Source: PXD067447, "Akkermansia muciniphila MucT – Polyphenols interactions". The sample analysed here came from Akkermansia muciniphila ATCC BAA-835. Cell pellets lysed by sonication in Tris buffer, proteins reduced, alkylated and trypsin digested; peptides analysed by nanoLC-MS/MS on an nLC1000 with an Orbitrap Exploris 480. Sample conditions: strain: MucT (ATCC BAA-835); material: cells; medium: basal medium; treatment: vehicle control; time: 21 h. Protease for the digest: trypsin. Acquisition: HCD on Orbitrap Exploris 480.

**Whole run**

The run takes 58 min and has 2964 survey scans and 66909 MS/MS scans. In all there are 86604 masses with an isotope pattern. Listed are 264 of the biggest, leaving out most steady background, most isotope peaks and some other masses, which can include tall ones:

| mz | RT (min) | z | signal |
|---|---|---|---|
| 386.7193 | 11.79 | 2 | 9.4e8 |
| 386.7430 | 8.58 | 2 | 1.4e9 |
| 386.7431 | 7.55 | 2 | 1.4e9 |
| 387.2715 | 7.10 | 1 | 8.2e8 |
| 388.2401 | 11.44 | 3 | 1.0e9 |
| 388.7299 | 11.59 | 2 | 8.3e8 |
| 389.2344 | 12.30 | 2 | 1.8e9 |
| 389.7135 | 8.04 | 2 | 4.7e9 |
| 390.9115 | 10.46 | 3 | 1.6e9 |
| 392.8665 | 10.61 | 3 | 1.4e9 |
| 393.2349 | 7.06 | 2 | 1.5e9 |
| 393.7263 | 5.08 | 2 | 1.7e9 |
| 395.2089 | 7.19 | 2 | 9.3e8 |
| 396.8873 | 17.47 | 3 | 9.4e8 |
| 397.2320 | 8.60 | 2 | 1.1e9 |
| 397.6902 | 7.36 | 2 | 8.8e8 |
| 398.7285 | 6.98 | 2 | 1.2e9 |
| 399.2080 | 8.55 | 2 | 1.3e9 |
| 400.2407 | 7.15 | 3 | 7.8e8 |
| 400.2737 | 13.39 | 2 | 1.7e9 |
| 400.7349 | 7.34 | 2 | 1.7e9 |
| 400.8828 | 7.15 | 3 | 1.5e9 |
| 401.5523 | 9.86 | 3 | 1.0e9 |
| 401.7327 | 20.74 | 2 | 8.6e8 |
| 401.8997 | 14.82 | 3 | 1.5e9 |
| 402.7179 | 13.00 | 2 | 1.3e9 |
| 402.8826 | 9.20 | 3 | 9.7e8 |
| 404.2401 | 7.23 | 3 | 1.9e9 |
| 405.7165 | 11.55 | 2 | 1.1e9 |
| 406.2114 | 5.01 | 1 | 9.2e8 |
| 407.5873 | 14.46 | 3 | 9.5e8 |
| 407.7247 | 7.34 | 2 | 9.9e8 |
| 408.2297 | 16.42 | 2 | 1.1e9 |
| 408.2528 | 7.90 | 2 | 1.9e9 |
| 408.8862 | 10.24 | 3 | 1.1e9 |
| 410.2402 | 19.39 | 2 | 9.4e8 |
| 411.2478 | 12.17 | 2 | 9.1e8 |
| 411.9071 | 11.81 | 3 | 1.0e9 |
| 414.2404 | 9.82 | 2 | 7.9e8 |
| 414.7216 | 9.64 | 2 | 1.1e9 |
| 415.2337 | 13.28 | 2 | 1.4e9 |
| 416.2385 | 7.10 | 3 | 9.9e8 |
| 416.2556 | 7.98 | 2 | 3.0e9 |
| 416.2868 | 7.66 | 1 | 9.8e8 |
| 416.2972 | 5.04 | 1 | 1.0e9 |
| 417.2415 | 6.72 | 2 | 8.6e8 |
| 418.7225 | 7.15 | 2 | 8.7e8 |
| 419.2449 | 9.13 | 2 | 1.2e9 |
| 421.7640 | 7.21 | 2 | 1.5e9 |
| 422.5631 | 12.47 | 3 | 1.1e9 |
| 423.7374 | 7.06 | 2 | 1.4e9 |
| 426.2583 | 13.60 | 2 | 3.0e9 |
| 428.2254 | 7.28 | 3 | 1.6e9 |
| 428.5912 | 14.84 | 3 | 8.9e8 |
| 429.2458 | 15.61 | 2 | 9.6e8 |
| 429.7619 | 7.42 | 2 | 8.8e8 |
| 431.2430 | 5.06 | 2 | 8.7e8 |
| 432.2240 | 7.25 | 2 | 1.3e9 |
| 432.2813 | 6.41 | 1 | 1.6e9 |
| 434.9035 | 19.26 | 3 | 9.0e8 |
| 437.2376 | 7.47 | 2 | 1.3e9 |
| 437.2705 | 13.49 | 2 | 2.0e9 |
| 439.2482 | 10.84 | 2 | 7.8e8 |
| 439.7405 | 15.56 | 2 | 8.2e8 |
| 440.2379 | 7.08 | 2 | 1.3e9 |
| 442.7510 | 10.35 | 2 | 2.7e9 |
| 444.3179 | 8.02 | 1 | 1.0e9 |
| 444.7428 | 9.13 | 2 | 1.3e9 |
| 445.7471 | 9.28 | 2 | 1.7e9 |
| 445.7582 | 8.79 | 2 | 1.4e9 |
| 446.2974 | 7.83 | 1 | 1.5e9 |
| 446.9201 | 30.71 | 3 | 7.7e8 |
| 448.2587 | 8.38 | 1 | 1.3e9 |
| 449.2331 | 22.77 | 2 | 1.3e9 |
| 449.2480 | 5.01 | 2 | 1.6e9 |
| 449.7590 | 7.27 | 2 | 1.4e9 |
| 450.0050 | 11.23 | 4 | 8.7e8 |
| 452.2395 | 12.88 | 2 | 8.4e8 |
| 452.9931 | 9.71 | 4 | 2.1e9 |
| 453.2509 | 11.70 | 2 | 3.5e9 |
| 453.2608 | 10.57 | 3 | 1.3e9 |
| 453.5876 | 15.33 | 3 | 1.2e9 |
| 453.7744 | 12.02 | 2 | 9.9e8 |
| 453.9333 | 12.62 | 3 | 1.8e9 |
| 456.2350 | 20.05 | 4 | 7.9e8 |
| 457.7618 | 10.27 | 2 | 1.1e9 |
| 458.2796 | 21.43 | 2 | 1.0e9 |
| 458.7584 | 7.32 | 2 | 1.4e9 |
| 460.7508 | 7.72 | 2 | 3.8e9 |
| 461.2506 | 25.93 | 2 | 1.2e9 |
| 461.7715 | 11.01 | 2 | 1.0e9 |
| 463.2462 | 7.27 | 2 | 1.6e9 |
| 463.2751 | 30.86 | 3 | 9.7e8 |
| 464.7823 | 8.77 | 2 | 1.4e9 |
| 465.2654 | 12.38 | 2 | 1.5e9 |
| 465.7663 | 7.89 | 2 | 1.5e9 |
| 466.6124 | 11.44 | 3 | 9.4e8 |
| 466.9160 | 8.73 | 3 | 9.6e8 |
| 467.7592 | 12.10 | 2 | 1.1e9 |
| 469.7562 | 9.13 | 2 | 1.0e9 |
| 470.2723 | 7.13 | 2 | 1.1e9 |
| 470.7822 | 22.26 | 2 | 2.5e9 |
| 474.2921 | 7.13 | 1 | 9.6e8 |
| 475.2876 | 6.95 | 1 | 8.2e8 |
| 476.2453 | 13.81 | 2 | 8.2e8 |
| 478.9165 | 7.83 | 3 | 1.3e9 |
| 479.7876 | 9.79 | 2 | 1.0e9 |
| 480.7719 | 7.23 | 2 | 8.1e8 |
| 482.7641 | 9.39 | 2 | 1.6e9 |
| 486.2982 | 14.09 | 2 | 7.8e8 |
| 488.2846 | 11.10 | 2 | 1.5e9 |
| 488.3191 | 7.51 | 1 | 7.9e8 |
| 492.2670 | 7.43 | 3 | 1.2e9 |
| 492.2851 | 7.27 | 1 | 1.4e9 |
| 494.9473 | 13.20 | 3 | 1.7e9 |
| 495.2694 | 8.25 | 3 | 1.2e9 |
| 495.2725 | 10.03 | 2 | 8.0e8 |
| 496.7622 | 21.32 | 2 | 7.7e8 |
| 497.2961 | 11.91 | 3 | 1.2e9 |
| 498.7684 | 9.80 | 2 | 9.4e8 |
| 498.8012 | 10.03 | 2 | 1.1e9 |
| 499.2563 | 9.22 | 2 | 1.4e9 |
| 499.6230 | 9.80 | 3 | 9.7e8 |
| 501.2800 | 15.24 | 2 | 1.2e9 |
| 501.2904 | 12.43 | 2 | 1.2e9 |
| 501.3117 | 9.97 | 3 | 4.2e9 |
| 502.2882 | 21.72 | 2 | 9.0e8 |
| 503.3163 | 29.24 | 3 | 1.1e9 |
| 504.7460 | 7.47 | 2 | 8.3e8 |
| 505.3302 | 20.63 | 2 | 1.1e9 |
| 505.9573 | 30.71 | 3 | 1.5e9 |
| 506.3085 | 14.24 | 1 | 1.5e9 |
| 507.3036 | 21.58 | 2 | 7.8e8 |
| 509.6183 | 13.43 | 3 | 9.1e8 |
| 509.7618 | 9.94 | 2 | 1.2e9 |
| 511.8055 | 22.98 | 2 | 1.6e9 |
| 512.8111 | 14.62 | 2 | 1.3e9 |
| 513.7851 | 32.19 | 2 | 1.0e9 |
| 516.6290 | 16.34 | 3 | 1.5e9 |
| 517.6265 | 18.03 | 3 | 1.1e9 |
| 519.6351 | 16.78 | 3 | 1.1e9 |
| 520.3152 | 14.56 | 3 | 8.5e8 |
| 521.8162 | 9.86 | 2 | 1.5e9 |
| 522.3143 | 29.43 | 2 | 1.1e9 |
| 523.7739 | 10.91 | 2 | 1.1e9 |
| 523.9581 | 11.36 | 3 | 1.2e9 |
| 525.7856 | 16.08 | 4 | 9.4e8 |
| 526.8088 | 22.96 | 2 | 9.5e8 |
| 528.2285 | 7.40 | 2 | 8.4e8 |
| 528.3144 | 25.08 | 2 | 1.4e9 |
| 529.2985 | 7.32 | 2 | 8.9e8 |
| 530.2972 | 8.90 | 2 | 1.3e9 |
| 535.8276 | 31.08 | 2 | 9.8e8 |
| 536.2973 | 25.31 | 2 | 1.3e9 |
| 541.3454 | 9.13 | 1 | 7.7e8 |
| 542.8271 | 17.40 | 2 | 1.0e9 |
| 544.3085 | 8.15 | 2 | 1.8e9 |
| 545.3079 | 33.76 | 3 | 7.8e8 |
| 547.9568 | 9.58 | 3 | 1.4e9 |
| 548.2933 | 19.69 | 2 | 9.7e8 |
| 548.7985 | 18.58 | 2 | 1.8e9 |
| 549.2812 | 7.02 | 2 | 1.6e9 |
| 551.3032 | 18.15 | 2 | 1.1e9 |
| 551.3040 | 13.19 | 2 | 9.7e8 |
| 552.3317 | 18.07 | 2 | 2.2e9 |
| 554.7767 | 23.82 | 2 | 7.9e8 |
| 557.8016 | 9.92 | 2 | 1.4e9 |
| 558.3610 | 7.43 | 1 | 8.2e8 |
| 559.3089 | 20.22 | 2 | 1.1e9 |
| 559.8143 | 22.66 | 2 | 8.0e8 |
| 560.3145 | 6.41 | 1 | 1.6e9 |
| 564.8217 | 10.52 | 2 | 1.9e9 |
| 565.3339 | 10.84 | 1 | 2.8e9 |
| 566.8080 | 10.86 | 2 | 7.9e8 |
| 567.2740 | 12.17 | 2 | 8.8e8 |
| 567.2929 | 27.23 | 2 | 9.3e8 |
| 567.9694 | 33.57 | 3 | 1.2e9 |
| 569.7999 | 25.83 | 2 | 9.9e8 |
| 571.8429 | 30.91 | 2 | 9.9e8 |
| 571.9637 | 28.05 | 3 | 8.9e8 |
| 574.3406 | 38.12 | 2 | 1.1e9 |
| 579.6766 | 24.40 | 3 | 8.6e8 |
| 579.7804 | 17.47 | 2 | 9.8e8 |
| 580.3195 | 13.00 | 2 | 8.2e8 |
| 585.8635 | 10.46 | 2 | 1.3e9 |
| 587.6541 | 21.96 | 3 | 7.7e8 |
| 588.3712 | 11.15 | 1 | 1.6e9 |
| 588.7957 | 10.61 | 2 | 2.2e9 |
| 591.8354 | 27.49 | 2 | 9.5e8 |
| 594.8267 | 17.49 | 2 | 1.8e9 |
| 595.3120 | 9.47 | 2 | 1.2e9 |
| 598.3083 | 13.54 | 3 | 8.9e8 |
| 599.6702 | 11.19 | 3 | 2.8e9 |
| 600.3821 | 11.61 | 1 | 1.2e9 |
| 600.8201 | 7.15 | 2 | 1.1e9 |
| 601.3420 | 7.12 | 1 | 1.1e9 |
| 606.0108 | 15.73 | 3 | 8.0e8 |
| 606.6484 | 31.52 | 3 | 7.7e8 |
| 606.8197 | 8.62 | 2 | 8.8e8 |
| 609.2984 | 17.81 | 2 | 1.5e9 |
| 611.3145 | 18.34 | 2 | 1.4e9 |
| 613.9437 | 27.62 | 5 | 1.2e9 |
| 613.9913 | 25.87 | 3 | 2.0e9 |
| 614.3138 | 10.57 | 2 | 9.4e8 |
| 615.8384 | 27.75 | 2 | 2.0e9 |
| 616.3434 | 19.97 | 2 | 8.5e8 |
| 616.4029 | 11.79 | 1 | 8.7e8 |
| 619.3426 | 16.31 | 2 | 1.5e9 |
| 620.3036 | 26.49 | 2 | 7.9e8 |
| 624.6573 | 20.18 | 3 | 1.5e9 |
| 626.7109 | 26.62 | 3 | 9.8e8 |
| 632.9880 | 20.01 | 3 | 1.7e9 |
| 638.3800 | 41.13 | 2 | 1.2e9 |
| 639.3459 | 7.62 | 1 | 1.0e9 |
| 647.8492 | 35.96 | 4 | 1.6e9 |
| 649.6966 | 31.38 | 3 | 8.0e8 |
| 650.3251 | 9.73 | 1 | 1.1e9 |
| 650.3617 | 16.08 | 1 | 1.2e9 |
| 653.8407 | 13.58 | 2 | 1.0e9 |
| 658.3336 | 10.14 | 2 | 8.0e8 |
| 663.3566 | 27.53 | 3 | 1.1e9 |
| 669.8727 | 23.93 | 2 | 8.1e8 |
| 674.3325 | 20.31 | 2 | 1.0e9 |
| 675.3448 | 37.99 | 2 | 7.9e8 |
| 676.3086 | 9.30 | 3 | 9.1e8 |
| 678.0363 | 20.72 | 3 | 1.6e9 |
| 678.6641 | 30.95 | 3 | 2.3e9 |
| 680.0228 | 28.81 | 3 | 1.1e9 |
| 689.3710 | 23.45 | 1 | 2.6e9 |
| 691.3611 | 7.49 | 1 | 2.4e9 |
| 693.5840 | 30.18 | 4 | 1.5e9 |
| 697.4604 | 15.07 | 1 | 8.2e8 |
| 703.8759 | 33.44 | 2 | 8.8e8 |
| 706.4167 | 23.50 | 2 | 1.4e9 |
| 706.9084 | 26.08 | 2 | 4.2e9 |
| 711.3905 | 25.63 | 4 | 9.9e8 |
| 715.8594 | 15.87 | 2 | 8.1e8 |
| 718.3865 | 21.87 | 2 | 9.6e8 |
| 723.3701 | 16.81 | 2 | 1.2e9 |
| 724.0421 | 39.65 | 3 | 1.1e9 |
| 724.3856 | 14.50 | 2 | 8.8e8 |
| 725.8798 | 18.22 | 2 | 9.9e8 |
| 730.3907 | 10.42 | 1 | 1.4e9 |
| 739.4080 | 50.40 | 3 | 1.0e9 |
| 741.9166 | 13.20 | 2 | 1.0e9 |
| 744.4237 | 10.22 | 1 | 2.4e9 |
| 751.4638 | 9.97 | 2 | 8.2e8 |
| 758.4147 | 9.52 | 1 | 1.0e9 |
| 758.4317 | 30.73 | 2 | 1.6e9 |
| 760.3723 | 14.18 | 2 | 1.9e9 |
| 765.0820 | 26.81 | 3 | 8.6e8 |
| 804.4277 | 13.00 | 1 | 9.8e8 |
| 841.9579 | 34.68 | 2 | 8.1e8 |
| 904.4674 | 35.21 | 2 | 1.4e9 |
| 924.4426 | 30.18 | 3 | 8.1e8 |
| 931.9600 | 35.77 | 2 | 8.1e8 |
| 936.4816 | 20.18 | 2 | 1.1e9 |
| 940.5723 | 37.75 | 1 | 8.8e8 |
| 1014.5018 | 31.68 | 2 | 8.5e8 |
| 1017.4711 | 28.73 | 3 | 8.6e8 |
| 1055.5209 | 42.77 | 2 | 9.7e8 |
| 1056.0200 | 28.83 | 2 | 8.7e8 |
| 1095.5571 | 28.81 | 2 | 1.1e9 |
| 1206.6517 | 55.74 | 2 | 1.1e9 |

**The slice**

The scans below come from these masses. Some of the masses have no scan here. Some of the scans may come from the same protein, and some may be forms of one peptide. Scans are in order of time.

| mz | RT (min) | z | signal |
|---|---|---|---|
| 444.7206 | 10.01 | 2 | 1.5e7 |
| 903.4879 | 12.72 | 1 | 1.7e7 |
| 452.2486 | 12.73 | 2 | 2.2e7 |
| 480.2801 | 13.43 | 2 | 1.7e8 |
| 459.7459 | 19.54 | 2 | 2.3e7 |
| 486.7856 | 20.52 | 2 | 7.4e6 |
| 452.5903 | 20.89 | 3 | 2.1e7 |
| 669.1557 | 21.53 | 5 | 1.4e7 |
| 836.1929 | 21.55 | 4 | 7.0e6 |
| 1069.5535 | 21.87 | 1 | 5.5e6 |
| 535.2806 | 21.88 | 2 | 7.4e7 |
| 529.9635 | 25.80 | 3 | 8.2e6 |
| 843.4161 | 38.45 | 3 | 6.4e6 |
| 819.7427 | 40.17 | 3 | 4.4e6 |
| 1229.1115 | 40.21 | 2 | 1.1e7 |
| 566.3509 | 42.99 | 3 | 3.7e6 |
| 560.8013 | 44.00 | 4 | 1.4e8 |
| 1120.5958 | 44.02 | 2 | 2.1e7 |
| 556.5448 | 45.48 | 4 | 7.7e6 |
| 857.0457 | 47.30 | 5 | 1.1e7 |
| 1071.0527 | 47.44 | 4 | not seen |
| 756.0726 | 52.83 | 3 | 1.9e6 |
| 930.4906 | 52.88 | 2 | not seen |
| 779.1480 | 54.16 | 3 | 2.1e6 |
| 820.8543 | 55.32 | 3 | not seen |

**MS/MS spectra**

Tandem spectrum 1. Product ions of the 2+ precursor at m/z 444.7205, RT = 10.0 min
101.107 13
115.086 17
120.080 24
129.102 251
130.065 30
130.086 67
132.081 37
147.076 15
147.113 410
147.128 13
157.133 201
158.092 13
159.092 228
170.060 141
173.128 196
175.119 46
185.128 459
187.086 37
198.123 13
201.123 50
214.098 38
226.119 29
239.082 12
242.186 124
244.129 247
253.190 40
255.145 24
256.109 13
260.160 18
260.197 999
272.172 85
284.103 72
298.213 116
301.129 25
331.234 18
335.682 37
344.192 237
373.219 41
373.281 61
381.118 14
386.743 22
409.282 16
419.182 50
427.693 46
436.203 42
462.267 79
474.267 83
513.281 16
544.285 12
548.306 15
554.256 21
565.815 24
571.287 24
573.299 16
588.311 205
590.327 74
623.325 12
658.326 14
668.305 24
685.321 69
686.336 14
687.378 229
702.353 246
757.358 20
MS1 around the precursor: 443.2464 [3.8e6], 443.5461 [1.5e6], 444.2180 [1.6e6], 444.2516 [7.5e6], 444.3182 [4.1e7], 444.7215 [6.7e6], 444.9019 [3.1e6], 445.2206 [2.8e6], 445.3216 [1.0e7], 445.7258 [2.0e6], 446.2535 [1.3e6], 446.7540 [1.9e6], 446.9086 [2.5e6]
Peak identities: y1-NH3 158.092, imm W 159.092, y1 175.119, y2-NH3 255.145, y2 272.172, b2-NH3 284.103, b2 301.129, y3 373.219, p-NH3++ 436.203, y4 474.267, y5-NH3 571.287, y5 588.311, y6-NH3 685.321, y6 702.353
Candidates, best first:
#1 WNNTTPR | 99%

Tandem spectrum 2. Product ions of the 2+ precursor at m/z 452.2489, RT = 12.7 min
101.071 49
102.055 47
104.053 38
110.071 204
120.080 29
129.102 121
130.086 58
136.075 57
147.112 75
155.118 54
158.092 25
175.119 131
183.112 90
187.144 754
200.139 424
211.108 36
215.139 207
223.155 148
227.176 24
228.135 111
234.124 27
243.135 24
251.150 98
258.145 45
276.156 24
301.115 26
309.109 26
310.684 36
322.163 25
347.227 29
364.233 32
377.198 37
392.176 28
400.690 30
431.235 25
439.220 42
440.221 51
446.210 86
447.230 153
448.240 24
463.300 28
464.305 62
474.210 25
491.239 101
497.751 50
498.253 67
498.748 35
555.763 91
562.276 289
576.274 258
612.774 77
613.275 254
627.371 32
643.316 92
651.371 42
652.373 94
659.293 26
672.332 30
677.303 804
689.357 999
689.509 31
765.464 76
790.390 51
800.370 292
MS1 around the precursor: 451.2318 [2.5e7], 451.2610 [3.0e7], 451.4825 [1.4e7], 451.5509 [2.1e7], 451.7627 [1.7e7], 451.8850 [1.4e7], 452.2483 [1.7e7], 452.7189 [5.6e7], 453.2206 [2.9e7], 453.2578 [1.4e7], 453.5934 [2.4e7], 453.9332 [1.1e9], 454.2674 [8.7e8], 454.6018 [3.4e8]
Peak identities: imm E 102.055, y1-NH3 158.092, y1 175.119, a2 187.144, b2 215.139, y4 447.230, y5 576.274, y6-NH3 672.332, y6 689.357
Candidates, best first:
#1 TILENASR | 99%
Looks chimeric with: HILVYEK, 2+, precursor 451.26. Ions: y1 147.112, b2 251.150, y2 276.156, b3 364.233, y3 439.220, b4 463.300, y5 651.371

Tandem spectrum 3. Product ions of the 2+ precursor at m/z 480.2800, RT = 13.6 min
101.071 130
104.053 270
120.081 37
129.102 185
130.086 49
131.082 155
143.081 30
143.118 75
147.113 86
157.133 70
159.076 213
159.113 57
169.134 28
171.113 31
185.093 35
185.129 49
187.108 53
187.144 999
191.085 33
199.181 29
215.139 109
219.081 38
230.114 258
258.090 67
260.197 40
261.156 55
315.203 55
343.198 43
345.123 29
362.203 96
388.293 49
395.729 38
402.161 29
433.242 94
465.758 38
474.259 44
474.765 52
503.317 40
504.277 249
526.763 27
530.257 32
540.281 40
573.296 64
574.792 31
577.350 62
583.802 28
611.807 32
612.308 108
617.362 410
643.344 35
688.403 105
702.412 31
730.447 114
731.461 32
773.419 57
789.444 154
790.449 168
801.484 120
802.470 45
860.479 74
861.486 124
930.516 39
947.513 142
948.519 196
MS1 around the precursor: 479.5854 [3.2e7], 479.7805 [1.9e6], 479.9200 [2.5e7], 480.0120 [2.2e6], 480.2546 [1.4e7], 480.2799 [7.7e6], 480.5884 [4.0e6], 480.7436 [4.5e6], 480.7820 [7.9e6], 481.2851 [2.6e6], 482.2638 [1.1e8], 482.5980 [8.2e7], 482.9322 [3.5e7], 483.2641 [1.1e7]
Peak identities: y1-H2O 129.102, y1-NH3 130.086, a2 131.082, y1 147.113, b2 159.076, y2-NH3 187.108, b3 230.114, y3 261.156, a4 315.203, b4 343.198, y4 362.203, y5 433.242, y6 504.277, y7 617.362, y8 730.447, y9 801.484
Candidates, best first:
#1 SAAIIAATGGK | 99%
Looks chimeric with: TLGSMSATGQDKIK, 3+, precursor 479.59. Ions: b2 215.139, y2 260.197, y3 388.293, y4 503.317, y6 688.403, y7 789.444, y8 860.479, y9 947.513

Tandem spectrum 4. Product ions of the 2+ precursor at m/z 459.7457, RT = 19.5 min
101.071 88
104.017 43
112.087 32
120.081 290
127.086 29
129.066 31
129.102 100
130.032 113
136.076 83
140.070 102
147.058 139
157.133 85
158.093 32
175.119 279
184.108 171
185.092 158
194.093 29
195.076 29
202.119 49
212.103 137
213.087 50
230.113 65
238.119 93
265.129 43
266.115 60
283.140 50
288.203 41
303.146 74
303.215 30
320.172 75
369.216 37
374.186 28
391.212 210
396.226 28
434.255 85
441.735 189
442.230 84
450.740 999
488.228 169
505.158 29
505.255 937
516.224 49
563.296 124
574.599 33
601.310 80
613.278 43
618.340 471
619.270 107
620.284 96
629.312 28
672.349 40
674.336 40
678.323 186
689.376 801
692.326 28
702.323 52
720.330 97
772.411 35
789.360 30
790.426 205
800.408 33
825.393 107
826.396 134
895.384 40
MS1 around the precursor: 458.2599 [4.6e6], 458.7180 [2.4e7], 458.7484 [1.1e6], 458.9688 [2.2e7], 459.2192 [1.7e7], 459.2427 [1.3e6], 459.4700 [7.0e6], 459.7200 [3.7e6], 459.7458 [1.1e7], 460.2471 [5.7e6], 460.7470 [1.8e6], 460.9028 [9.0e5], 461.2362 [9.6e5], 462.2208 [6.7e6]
Peak identities: a1 101.071, imm R-NH3 112.087, y1-NH3 158.093, y1 175.119, a2 202.119, b2-H2O 212.103, b2-NH3 213.087, b2 230.113, b3-H2O 283.140, y2 288.203, y3-NH3 374.186, y3 391.212, b4-H2O 396.226, p-H2O++ 450.740, y4-NH3 488.228, y4 505.255, y5-NH3 601.310, b6-H2O 613.278, y5 618.340, y6-NH3 672.349, y6 689.376, y7-H2O 772.411, y7 790.426
Candidates, best first:
#1 QTALNCLR | 99%

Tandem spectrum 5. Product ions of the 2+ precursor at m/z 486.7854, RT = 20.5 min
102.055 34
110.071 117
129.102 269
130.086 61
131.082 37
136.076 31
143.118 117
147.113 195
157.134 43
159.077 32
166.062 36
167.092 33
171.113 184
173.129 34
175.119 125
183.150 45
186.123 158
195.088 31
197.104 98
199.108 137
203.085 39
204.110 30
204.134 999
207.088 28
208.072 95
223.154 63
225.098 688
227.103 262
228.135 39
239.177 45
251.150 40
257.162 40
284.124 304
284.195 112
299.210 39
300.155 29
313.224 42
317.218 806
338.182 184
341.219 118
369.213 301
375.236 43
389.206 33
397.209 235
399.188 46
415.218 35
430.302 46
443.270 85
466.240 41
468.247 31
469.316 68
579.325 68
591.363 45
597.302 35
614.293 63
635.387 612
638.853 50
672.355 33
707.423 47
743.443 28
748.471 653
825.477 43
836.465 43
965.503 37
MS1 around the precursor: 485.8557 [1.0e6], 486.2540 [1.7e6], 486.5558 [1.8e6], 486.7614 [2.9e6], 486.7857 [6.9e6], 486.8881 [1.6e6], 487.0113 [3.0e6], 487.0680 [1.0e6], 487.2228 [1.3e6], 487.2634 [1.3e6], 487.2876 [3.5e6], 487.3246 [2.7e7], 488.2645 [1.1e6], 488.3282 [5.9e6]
Peak identities: imm H 110.071, y1 175.119, a2 197.104, b2-H2O 207.088, b2 225.098, y2-NH3 257.162, b3 338.182, y3 375.236, y7++ 443.270, y5 635.387, y6 748.471
Candidates, best first:
#1 SHIFLTVR | 99%
Looks chimeric with: ASGTTHLPLTEEKIQYR, 4+, precursor 486.76. Ions: b2 159.077, y3 466.240, y4 579.325, y5 707.423, y6 836.465, y7 965.503

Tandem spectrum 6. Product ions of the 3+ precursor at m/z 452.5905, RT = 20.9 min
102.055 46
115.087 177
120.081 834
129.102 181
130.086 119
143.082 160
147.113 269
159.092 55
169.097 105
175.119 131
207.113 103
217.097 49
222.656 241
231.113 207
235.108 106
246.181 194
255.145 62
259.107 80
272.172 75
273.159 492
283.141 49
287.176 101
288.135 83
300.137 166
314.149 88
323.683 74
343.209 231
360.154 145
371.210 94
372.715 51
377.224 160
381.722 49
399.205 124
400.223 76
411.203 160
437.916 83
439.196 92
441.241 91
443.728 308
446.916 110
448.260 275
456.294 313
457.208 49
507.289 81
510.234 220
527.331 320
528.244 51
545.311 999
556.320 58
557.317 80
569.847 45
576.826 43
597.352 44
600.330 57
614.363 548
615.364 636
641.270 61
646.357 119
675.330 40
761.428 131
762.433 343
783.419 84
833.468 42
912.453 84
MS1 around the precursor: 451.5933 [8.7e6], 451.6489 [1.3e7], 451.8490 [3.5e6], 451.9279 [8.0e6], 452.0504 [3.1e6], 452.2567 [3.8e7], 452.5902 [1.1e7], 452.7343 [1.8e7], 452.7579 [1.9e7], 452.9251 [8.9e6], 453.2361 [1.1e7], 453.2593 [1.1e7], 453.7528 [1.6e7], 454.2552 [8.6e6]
Peak identities: imm E 102.055, imm W 159.092, y1 175.119, y3++ 222.656, y4++ 287.176, y6++ 400.223, p-NH3+++ 446.916, y8++ 507.289, y4-NH3 556.320, b4 557.317, y9-NH3++ 576.826, b6 783.419, b7 912.453
Candidates, best first:
#1 WRLTPEEIRR | 90%
Looks chimeric with: AAFSAIAPR, 2+, precursor 452.26. Ions: b2 143.082, y2 272.172, y3 343.209, y4 456.294, y5 527.331, y6 614.363, y7 761.428

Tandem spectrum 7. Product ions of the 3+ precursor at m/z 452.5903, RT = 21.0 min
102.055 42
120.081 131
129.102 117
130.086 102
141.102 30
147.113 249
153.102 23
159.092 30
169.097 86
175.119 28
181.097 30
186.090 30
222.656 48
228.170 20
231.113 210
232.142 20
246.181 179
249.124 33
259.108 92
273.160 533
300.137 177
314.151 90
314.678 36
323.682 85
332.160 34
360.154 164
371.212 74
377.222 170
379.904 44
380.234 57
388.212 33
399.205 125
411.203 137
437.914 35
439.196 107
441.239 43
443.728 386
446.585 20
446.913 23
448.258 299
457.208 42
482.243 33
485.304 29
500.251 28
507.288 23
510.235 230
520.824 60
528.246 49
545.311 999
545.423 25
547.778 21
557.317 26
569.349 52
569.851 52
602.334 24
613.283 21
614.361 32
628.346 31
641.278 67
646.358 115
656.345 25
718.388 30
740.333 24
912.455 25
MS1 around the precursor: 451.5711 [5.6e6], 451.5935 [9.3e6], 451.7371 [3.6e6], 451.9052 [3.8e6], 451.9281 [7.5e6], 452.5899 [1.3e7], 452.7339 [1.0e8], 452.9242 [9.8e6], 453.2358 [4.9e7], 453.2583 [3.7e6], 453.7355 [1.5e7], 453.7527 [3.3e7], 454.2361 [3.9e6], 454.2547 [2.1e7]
Same precursor as scan 6 and at about the same time. The peaks in common include scan 6's b4, b7, y1, y3++ and y8++.
Peak identities: imm E 102.055, imm W 159.092, y1 175.119, y3++ 222.656, p-H2O+++ 446.585, p-NH3+++ 446.913, y8++ 507.288, b4 557.317, b7 912.455
Candidates, best first:
#1 WRLTPEEIRR | 90%

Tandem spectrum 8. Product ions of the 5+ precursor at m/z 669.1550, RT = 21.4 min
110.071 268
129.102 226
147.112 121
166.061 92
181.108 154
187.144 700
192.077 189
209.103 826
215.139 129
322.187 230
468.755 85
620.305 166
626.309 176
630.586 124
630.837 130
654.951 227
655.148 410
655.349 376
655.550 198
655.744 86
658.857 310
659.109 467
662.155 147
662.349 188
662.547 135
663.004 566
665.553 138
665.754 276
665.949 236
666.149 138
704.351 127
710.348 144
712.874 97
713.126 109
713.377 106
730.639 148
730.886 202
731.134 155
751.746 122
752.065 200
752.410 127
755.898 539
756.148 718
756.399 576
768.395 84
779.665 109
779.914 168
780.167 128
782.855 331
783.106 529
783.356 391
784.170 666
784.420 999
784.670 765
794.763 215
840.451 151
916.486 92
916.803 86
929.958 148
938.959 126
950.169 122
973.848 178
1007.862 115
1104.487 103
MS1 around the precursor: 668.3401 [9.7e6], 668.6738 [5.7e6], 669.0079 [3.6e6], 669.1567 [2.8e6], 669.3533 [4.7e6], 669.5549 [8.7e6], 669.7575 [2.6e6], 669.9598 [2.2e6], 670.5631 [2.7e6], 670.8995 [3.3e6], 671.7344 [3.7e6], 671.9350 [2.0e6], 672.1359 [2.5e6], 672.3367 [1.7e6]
Peak identities: imm H 110.071, a2 181.108, b2 209.103, b3 322.187, y8++ 468.755, y28^5 654.951, y28^5 isotope 655.148, y28^5 2nd isotope 655.349, y28^5 3rd isotope 655.550, p-H2O^5 665.553, p-NH3^5 665.754, p-NH3^5 isotope 665.949, p-NH3^5 2nd isotope 666.149, y12++ 704.351, b7 710.348, y19+++ 751.746, y13++ 768.395, y20+++ 794.763, y21+++ 840.451, b24+++ 916.486, y24+++ 950.169, y25+++ 973.848
Candidates, best first:
#1 AHLTATDLHEHRLPTLKENLDRQGSSFVR | 90%

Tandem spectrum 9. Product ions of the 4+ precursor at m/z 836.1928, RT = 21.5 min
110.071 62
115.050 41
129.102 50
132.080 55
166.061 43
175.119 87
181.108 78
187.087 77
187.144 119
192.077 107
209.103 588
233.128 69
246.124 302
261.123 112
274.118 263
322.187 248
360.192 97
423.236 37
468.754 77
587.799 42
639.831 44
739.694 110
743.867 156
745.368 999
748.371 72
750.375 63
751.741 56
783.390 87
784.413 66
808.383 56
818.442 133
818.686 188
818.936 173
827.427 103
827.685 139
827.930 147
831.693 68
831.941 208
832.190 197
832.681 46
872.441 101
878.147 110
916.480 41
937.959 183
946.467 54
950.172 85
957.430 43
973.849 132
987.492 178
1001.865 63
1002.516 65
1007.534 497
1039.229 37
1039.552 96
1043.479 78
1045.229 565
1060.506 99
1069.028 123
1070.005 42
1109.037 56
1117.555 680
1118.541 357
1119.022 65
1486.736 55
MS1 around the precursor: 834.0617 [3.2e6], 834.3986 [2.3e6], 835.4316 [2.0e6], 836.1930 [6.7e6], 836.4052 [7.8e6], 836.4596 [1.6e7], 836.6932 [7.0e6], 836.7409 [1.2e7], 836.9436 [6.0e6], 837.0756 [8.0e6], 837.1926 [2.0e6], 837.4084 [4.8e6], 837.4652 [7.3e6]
The same neutral mass as scan 8, at another charge and at about the same time. Recurring here: that scan's b2, b3, b24+++, y8++, y19+++, y24+++ and y25+++.
Peak identities: imm H 110.071, y1 175.119, a2 181.108, b2 209.103, b3 322.187, b4 423.236, y8++ 468.754, y11++ 639.831, y19+++ 751.741, p-H2O++++ 831.693, p-NH3++++ 831.941, p-NH3++++ isotope 832.190, y22+++ 878.147, b24+++ 916.480, y24+++ 950.172, y25+++ 973.849, y26+++ 1007.534, y27+++ 1045.229
Candidates, best first:
#1 AHLTATDLHEHRLPTLKENLDRQGSSFVR | 90%
Looks chimeric with: SWPYVMKEPSNKNYTSYKER, 3+, precursor 836.41. Ions: b2 274.118, y7 946.467, y8 1060.506, b9 1118.541, y12 1486.736

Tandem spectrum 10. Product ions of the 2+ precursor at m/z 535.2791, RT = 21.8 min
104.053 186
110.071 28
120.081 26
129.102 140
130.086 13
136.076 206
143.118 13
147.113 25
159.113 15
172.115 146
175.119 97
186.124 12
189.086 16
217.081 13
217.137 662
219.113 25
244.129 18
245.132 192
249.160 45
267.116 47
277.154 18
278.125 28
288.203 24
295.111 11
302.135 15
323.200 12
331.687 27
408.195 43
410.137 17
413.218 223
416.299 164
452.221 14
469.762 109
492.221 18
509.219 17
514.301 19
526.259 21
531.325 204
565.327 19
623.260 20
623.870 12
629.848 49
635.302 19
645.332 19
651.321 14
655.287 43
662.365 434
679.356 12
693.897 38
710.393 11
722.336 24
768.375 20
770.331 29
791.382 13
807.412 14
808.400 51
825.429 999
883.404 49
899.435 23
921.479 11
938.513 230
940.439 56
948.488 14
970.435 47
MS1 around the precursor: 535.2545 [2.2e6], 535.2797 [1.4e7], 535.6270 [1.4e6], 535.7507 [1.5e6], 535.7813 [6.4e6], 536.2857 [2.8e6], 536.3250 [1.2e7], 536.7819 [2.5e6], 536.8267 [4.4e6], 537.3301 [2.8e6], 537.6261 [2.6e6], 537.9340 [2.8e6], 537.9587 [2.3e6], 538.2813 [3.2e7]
Peak identities: imm M 104.053, imm Y 136.076, y1 175.119, a2 217.137, int DK 244.129, b2 245.132, int LY-CO 249.160, int YM-CO 267.116, int LY 277.154, y2 288.203, int YM 295.111, y5++ 331.687, b3 408.195, int YMD 410.137, y6++ 413.218, y3 416.299, y7++ 469.762, y4-NH3 514.301, y4 531.325, y5-NH3 645.332, y5 662.365, y6-H2O 807.412, y6-NH3 808.400, y6 825.429, y7-NH3 921.479, y7 938.513
Candidates, best first:
#1 MLYMDKIR | 99%

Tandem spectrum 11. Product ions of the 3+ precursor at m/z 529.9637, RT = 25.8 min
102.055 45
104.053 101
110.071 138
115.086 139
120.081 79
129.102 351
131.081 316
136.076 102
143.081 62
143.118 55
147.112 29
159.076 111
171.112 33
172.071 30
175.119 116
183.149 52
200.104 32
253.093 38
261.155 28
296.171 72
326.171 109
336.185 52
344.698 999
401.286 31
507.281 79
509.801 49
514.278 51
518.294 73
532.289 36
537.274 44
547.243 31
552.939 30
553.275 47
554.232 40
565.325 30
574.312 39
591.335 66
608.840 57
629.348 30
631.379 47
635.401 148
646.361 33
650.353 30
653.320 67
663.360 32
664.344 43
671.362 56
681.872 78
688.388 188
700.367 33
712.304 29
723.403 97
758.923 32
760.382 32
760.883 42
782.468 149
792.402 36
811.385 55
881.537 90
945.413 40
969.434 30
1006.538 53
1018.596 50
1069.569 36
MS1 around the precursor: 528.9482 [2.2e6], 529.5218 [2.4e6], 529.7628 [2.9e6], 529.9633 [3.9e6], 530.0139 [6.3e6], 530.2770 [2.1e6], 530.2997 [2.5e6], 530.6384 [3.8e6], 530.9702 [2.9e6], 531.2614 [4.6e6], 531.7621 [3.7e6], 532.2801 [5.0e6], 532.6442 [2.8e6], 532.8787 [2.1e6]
Peak identities: imm E 102.055, imm H 110.071, a2 115.086, imm F 120.081, b2 143.081, y1 175.119, b3 200.104, y3 401.286, y8++ 509.801, y10-H2O++ 629.348, y5 635.401, y12++ 723.403, y13++ 758.923, y6 782.468, y7 881.537, y8 1018.596
Candidates, best first:
#1 AAGIEQHVFPHILR | 50%
#2 AAGLEQHVFPHILR | 50%
These differ only by I and L, which have the same mass.

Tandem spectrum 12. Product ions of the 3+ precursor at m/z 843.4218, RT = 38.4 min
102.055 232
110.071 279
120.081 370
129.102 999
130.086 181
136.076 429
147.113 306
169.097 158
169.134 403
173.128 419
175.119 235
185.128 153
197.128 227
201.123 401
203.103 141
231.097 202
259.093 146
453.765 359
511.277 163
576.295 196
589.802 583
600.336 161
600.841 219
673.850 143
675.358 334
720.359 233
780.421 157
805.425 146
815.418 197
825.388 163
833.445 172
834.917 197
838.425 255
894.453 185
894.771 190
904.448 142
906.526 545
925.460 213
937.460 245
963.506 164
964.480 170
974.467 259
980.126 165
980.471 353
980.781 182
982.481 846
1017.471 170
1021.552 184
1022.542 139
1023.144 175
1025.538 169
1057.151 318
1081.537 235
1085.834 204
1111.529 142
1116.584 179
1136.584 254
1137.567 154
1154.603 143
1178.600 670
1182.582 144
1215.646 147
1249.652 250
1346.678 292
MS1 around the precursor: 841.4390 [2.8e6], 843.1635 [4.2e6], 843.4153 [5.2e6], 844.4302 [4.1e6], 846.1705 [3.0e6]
Peak identities: imm Y 136.076, a2 173.128, y1 175.119, b2 201.123, y4 576.295, y10++ 589.802, y12++ 673.850, y5 675.358, b7 720.359, b8-H2O 815.418, b8 833.445, y6 838.425, y7 925.460, y8-H2O 964.480, y8 982.481, y9 1081.537, b10 1111.529, y10 1178.600, b11 1182.582, y11 1249.652, y12 1346.678
Candidates, best first:
#1 LSDLGYAIYDAPAPVGSYVQC(pam)VR | 70%

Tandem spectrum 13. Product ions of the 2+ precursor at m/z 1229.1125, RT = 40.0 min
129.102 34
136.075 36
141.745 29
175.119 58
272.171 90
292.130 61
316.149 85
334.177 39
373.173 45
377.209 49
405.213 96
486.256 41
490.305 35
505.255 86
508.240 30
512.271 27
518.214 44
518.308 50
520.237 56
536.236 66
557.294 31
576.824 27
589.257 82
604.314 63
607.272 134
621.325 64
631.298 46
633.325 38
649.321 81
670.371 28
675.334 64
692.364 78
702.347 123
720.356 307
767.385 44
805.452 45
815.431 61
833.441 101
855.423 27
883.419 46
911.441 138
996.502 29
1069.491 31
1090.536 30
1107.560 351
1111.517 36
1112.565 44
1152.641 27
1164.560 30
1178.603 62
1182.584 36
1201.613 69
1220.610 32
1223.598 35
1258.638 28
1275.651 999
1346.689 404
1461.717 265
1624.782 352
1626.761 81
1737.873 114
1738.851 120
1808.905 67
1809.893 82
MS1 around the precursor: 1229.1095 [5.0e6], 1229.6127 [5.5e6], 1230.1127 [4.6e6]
Peak identities: imm Y 136.075, y1 175.119, int GYA 292.130, b3 316.149, int LGY 334.177, int SDLG 373.173, int LGYA 405.213, b5 486.256, y4 505.255, a6 621.325, b6 649.321, a7 692.364, b7-H2O 702.347, b7 720.356, y6 767.385, b8-H2O 815.431, b8 833.441, y8 911.441, b9 996.502, y10-NH3 1090.536, y10 1107.560, b10 1111.517, b11-H2O 1164.560, y11 1178.603, p-NH3++ 1220.610, y12-NH3 1258.638, y12 1275.651, y13 1346.689, y14 1461.717, y15 1624.782, y16 1737.873, y17 1808.905, y17 isotope 1809.893
Candidates, best first:
#1 LSDLGYAIYDAPAPVGSYVQCVR | 99%

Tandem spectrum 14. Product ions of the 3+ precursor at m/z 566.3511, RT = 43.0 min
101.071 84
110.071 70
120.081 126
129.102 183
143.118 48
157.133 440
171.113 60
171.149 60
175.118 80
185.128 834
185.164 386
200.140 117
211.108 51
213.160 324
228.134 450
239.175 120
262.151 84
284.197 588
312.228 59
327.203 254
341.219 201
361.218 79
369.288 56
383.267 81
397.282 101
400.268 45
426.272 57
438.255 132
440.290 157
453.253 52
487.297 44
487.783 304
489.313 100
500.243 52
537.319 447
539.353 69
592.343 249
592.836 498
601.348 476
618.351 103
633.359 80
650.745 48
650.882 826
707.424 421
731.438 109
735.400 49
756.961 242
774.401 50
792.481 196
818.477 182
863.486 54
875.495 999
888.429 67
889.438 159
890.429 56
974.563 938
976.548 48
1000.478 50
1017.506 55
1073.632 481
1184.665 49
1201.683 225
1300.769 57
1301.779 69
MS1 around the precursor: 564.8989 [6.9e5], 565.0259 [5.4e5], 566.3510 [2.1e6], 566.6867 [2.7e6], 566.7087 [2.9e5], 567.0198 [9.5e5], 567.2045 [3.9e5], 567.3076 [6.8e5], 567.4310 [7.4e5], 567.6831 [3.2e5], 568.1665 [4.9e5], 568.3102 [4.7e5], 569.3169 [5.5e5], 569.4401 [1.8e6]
Peak identities: imm Q 101.071, int AV-CO 143.118, a2 157.133, int AV 171.113, y1 175.118, b2 185.128, int VI-CO 185.164, int VQ-CO 200.140, int VI 213.160, int VQ 228.134, y2 262.151, b3 284.197, int VIV 312.228, int VQV 327.203, int IVQ 341.219, y3 361.218, a4 369.288, int AVIV 383.267, b4 397.282, int VQVV 426.272, y8++ 438.255, int VIVQ 440.290, y9++ 487.783, y4 489.313, y10++ 537.319, y11-H2O++ 592.343, y11-NH3++ 592.836, y11++ 601.348, y5 618.351, y12++ 650.882, y13++ 707.424, y6 731.438, y14++ 756.961, y15++ 792.481, y7 818.477, y8 875.495, y9 974.563, y10 1073.632, y11-NH3 1184.665, y11 1201.683, y12 1300.769, y12 isotope 1301.779
Candidates, best first:
#1 LAVIVQVVGSLEKVSR | 99%

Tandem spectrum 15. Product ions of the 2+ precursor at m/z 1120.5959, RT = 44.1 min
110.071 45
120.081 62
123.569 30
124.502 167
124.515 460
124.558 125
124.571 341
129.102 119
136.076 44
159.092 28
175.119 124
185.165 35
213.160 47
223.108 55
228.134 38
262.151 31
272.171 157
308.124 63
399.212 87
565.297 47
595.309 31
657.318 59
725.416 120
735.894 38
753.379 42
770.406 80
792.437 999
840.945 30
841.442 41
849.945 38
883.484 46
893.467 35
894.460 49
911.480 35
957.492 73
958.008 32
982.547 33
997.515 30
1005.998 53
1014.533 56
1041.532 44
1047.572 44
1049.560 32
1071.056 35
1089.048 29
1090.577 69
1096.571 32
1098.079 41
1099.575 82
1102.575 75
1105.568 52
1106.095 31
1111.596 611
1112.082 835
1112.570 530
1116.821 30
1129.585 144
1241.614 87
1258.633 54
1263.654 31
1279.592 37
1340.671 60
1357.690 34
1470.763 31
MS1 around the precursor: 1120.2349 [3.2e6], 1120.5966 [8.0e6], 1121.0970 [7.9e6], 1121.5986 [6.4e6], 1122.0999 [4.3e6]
Peak identities: imm H 110.071, imm F 120.081, y1 175.119, a2 185.165, b2 213.160, int LN 228.134, y2 262.151, y3 399.212, y10++ 565.297, y5-NH3 595.309, b7 657.318, y6 725.416, y13++ 735.894, b8-NH3 753.379, b8 770.406, y14++ 792.437, y15-H2O++ 840.945, y15-NH3++ 841.442, y15++ 849.945, b9 883.484, y16++ 893.467, y8-NH3 894.460, y8 911.480, y18++ 957.492, b10 982.547, y19-NH3++ 1005.998, y9-NH3 1041.532, y20++ 1071.056, b11 1111.596, p-NH3++ 1112.082, y10-NH3 1112.570, y10 1129.585, y11-NH3 1241.614, y11 1258.633, y12-NH3 1340.671, y12 1357.690, y13 1470.763
Candidates, best first:
#1 VLNGASDLLVEAFGEIGRHSR | 99%

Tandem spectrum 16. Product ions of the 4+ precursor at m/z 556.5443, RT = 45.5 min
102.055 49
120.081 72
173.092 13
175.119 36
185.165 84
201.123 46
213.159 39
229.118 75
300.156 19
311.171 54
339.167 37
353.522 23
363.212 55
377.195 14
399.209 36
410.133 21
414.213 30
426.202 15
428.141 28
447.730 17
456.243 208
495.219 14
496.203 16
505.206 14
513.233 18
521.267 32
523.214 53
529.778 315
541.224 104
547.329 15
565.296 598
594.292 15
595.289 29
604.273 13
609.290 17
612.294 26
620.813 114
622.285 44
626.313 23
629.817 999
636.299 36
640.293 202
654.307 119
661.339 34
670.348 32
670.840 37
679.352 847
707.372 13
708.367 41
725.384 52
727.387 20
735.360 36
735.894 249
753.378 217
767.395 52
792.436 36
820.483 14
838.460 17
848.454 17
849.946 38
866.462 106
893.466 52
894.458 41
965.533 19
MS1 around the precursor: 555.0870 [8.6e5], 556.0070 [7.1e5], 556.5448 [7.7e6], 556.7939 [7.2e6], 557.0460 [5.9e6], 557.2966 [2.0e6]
Relative to scan 15, the neutral mass is about 17.03 Da lighter. The peaks in common include scan 15's b2, y1, y3, y10++, y13++, y14++, y15++ and y16++. Moved by the same mass: scan 15's b7 to 640.293, b8 to 753.378, b9 to 866.462, b10 to 965.533.
Peak identities: imm E 102.055, imm F 120.081, y1 175.119, a2 185.165, int DL-CO 201.123, b2 213.159, int DL 229.118, int VEA 300.156, int LN(-nh3)GA 339.167, y9+++ 353.522, y6++ 363.212, y10+++ 377.195, y3 399.209, y8-NH3++ 447.730, y8++ 456.243, y9-NH3++ 521.267, y9++ 529.778, y10++ 565.296, a7 612.294, y11-H2O++ 620.813, b7-H2O 622.285, y11++ 629.817, b7 640.293, y12-H2O++ 670.348, y12-NH3++ 670.840, y12++ 679.352, a8 725.384, y13-NH3++ 727.387, b8-H2O 735.360, y13++ 735.894, b8 753.378, y14++ 792.436, b9-H2O 848.454, y15++ 849.946, b9 866.462, y16++ 893.466, y8-NH3 894.458, b10 965.533
Candidates, best first:
#1 VLN(-nh3)GASDLLVEAFGEIGRHSR | 70%

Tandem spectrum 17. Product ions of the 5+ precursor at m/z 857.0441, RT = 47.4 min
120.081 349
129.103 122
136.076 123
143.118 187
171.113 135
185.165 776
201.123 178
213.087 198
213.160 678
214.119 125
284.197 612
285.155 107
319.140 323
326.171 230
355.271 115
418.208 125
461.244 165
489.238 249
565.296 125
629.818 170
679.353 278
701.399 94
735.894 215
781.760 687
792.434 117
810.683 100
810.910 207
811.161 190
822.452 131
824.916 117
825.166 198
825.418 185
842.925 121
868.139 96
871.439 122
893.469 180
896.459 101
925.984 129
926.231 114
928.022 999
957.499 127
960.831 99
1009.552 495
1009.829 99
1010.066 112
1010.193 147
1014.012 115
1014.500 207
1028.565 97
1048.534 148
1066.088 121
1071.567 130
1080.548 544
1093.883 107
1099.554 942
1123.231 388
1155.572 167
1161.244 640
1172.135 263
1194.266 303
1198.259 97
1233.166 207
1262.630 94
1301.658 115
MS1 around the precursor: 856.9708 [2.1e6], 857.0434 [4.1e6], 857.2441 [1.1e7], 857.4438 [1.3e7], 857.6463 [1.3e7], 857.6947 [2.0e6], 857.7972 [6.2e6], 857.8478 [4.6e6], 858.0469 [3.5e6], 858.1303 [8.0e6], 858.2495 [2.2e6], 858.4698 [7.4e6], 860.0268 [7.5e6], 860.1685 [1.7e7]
Relative to scan 15, the neutral mass is about 2041.01 Da heavier. The peaks in common include scan 15's y10++, y13++, y14++, y16++ and y18++.
Peak identities: imm F 120.081, imm Y 136.076, int VA-CO 143.118, int VA 171.113, a2 185.165, int PD 213.087, b2 213.160, int VN 214.119, b3 284.197, int AVN 285.155, int NGF 319.140, int VNGF 418.208, y10++ 565.296, y11++ 629.818, y12++ 679.353, b7 701.399, y13++ 735.894, y14++ 792.434, y23+++ 822.452, y24+++ 868.139, y16++ 893.469, y18++ 957.499, y26+++ 960.831, y29+++ 1080.548, y30+++ 1099.554, y31+++ 1123.231, y32+++ 1161.244, y33+++ 1194.266, y23++ 1233.166
Candidates, best first:
#1 IVAVNGFVNAGPDFYDHPKVLNGASDLLVEAFGEIGRHSR | 90%

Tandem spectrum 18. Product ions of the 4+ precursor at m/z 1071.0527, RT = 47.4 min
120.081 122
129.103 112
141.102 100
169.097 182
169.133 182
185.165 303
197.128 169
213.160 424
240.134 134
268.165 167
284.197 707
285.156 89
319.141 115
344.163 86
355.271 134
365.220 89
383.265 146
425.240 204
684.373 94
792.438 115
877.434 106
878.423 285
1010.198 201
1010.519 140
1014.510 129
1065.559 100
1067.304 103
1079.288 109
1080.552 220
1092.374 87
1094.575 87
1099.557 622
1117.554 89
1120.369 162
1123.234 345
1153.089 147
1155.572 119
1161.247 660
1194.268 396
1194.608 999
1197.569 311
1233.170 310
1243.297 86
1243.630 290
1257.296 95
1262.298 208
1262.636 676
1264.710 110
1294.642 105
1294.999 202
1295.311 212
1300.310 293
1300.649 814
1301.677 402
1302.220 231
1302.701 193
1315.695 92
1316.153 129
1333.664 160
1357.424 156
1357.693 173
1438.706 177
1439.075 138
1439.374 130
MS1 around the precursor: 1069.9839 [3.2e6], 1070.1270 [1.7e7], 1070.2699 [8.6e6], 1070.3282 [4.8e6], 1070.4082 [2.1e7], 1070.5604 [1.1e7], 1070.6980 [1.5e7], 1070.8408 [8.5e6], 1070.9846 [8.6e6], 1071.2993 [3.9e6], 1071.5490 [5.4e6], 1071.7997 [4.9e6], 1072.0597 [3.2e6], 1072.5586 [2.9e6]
The same neutral mass as scan 17, in a different charge state and at about the same time. The peaks in common include that scan's b3, y14++, y23++, y29+++, y30+++, y31+++, y32+++ and y33+++.
Peak identities: imm F 120.081, a2 185.165, b2 213.160, b3 284.197, int AVN 285.156, int NGF 319.141, a4 355.271, b4 383.265, b7-NH3 684.373, y14++ 792.438, y19++ 1014.510, y29+++ 1080.552, y30+++ 1099.557, y31+++ 1123.234, y32+++ 1161.247, y33+++ 1194.268, y33+++ isotope 1194.608, y23++ 1233.170, y34+++ 1243.297, y34+++ isotope 1243.630, y35+++ 1262.298, y35+++ isotope 1262.636, b37+++ 1294.999, y36+++ 1300.310, y36+++ isotope 1300.649, y12 1357.693
Candidates, best first:
#1 IVAVNGFVNAGPDFYDHPKVLNGASDLLVEAFGEIGRHSR | 90%

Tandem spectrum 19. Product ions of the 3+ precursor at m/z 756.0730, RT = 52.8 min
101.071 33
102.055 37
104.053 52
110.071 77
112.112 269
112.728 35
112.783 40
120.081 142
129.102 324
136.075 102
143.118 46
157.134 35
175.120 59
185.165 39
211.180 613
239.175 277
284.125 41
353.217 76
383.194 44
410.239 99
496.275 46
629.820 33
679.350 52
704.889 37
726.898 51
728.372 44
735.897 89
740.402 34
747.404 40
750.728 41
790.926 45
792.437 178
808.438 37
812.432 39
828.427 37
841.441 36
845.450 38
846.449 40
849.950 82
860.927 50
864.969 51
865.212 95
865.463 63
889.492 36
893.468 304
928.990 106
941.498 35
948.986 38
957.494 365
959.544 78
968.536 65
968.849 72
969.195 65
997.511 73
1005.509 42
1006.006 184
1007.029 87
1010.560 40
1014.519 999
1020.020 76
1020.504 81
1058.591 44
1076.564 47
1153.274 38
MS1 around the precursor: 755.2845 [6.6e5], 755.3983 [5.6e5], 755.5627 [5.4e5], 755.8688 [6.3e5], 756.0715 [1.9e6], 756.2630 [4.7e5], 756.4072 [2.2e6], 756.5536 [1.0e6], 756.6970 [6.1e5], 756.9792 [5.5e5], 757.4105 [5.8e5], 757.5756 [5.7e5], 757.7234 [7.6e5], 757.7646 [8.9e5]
Against scan 15, the neutral mass is about 26.02 Da heavier. Shared peaks include that scan's y1, y13++, y14++, y15++, y16++ and y18++. Shifted by that mass: scan 15's b2 to 239.175.
Peak identities: imm E 102.055, imm H 110.071, imm F 120.081, y1 175.120, a2 211.180, b2 239.175, b3 353.217, b4 410.239, y11++ 629.820, y12++ 679.350, y13-H2O++ 726.898, y13++ 735.897, y14++ 792.437, y15-NH3++ 841.441, y15++ 849.950, y16++ 893.468, y17++ 928.990, y18-NH3++ 948.986, y18++ 957.494, y19-H2O++ 1005.509, y19-NH3++ 1006.006, y19++ 1014.519
Candidates, best first:
#1 (+26)-VLNGASDLLVEAFGEIGRHSR | 80%

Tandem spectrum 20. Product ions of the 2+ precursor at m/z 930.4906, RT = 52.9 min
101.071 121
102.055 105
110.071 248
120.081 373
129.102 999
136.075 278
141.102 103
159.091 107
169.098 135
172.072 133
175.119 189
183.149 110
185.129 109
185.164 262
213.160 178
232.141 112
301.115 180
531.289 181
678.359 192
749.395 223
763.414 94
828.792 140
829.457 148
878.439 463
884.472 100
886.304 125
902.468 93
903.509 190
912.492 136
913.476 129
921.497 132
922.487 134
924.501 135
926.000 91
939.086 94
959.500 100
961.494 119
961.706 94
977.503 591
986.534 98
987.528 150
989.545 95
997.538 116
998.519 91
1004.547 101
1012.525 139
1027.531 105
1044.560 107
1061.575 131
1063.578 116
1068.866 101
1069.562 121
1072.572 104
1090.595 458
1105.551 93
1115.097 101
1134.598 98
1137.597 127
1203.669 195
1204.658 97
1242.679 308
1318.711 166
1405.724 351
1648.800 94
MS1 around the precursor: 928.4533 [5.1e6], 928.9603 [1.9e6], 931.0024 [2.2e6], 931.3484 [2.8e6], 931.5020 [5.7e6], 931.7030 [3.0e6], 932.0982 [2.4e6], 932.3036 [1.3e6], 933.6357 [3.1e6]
Compared with scan 15, the neutral mass is about 380.21 Da lighter. Recurring here: that scan's b2 and y1. Shifted by that mass: scan 15's y11 to 878.439 (y8 here).
Peak identities: imm E 102.055, imm F 120.081, y1 175.119, a2 185.164, b2 213.160, y2 232.141, y5 531.289, y6 678.359, y7 749.395, y8 878.439, p-H2O++ 921.497, y9-H2O 959.500, y9 977.503, y10-H2O 1072.572, y10 1090.595, y11 1203.669, y12 1318.711, y13 1405.724
Candidates, best first:
#1 VLNGASDLLVEAFGEIGR | 90%

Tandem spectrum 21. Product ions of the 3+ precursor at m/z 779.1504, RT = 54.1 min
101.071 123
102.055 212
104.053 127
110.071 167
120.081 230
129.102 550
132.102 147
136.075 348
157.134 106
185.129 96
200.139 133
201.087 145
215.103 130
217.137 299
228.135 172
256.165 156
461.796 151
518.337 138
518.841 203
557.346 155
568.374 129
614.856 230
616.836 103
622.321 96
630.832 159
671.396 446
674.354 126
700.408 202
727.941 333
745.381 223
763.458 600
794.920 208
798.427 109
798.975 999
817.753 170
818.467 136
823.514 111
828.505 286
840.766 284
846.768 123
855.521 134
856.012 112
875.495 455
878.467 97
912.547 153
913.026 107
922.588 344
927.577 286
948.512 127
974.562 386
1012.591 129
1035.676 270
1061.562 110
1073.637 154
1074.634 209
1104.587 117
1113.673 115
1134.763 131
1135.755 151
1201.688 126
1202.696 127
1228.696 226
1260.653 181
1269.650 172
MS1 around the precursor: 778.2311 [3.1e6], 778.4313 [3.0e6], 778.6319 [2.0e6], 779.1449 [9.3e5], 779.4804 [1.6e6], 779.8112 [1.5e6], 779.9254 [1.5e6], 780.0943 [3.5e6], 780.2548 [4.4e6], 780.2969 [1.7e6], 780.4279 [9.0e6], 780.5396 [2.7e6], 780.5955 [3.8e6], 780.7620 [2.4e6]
Against scan 14, the neutral mass is about 638.40 Da heavier. The peaks in common include that scan's y7, y8, y9, y10 and y11. Moved by the same mass: scan 14's b2 to 823.514 (b8 here), b3 to 922.588 (b9 here), b4 to 1035.676 (b10 here).
Peak identities: imm Q 101.071, imm E 102.055, b3 256.165, b9++ 461.796, b10++ 518.337, y7 818.467, b8 823.514, y8 875.495, b9 922.588, y9 974.562, b10 1035.676, y10 1073.637, y11 1201.688, y11 isotope 1202.696
Candidates, best first:
#1 AAILNRLAVIVQVVGSLEKVSR | 90%

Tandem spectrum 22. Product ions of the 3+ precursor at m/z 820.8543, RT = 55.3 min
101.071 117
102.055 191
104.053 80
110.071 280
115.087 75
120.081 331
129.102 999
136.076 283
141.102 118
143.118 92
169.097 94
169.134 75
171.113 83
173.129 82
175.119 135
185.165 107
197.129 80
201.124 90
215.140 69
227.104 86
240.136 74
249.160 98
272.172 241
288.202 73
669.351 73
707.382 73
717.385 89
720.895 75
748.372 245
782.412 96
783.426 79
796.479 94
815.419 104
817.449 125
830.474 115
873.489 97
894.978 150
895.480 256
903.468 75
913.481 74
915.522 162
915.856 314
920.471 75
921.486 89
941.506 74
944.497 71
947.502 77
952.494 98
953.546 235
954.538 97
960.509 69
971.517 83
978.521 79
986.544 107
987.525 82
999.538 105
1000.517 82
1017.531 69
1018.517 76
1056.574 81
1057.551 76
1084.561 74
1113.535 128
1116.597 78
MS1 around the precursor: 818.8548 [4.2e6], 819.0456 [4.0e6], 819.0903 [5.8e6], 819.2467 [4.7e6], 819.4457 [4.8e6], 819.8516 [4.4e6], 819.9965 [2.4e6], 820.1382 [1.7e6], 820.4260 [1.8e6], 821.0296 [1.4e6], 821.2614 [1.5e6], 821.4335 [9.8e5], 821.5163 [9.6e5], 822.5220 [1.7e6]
Peak identities: no assignments
Candidates, best first: unassigned

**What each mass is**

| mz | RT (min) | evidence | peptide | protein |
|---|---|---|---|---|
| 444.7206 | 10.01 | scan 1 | WNNTTPR | Sun protein (B2UP28) |
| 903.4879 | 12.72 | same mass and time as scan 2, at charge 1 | TILENASR | Sun protein (B2UP28) |
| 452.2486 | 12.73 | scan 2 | TILENASR | Sun protein (B2UP28) |
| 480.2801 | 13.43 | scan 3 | SAAIIAATGGK | Sun protein (B2UP28) |
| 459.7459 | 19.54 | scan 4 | QTALNCLR | Sun protein (B2UP28) |
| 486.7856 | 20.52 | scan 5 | SHIFLTVR | Tyrosine recombinase XerC (A0A6N2SIK6) |
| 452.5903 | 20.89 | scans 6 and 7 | WRLTPEEIRR | Sun protein (B2UP28) |
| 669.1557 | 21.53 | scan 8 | AHLTATDLHEHRLPTLKENLDRQGSSFVR | Sun protein (B2UP28) |
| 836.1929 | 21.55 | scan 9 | AHLTATDLHEHRLPTLKENLDRQGSSFVR | Sun protein (B2UP28) |
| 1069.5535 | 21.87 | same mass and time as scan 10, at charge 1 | MLYMDKIR | Endoribonuclease L-PSP (B2UMG7) |
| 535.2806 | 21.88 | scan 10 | MLYMDKIR | Endoribonuclease L-PSP (B2UMG7) |
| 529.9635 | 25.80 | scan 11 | AAGIEQHVFPHILR (I or L uncertain) | Tyrosine recombinase XerC (A0A6N2SIK6) |
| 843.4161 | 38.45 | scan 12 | LSDLGYAIYDAPAPVGSYVQC(pam)VR (uncertain) | Endoribonuclease L-PSP (B2UMG7), if the peptide is right |
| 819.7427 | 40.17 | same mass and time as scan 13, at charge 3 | LSDLGYAIYDAPAPVGSYVQCVR | Endoribonuclease L-PSP (B2UMG7) |
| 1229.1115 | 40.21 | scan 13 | LSDLGYAIYDAPAPVGSYVQCVR | Endoribonuclease L-PSP (B2UMG7) |
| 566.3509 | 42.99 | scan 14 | LAVIVQVVGSLEKVSR | Endoribonuclease L-PSP (B2UMG7) |
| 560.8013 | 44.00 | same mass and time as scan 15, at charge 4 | VLNGASDLLVEAFGEIGRHSR | Endoribonuclease L-PSP (B2UMG7) |
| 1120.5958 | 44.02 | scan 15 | VLNGASDLLVEAFGEIGRHSR | Endoribonuclease L-PSP (B2UMG7) |
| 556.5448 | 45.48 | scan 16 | VLN(-nh3)GASDLLVEAFGEIGRHSR (uncertain) | Endoribonuclease L-PSP (B2UMG7), if the peptide is right |
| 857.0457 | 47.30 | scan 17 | IVAVNGFVNAGPDFYDHPKVLNGASDLLVEAFGEIGRHSR | Endoribonuclease L-PSP (B2UMG7) |
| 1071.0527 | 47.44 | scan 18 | IVAVNGFVNAGPDFYDHPKVLNGASDLLVEAFGEIGRHSR | Endoribonuclease L-PSP (B2UMG7) |
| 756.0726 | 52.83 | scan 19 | (+26)-VLNGASDLLVEAFGEIGRHSR (uncertain) | Endoribonuclease L-PSP (B2UMG7), if the peptide is right |
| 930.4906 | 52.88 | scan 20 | VLNGASDLLVEAFGEIGR | Endoribonuclease L-PSP (B2UMG7) |
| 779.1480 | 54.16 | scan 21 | AAILNRLAVIVQVVGSLEKVSR | Endoribonuclease L-PSP (B2UMG7) |
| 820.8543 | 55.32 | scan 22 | unknown | - |

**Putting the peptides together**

- Scans 1, 2, 3, 4, 6, 7, 8 and 9: 6 peptides of Sun protein (Amuc_0561, B2UP28). These scans cover residues 10-17, 166-172, 249-288, 329-338 and 345-352 of its 412 residues.
- Scans 5 and 11: 2 peptides of Tyrosine recombinase XerC (xerD_2, A0A6N2SIK6). These scans cover residues 205-212 and 231-244 of its 295 residues.
- Scans 10, 13, 14, 15, 17, 18, 20 and 21: 7 peptides of Endoribonuclease L-PSP (Amuc_1705, B2UMG7). These scans cover residues 1-8, 11-33 and 71-132 of its 156 residues. Scans 12, 16 and 19 may belong here too.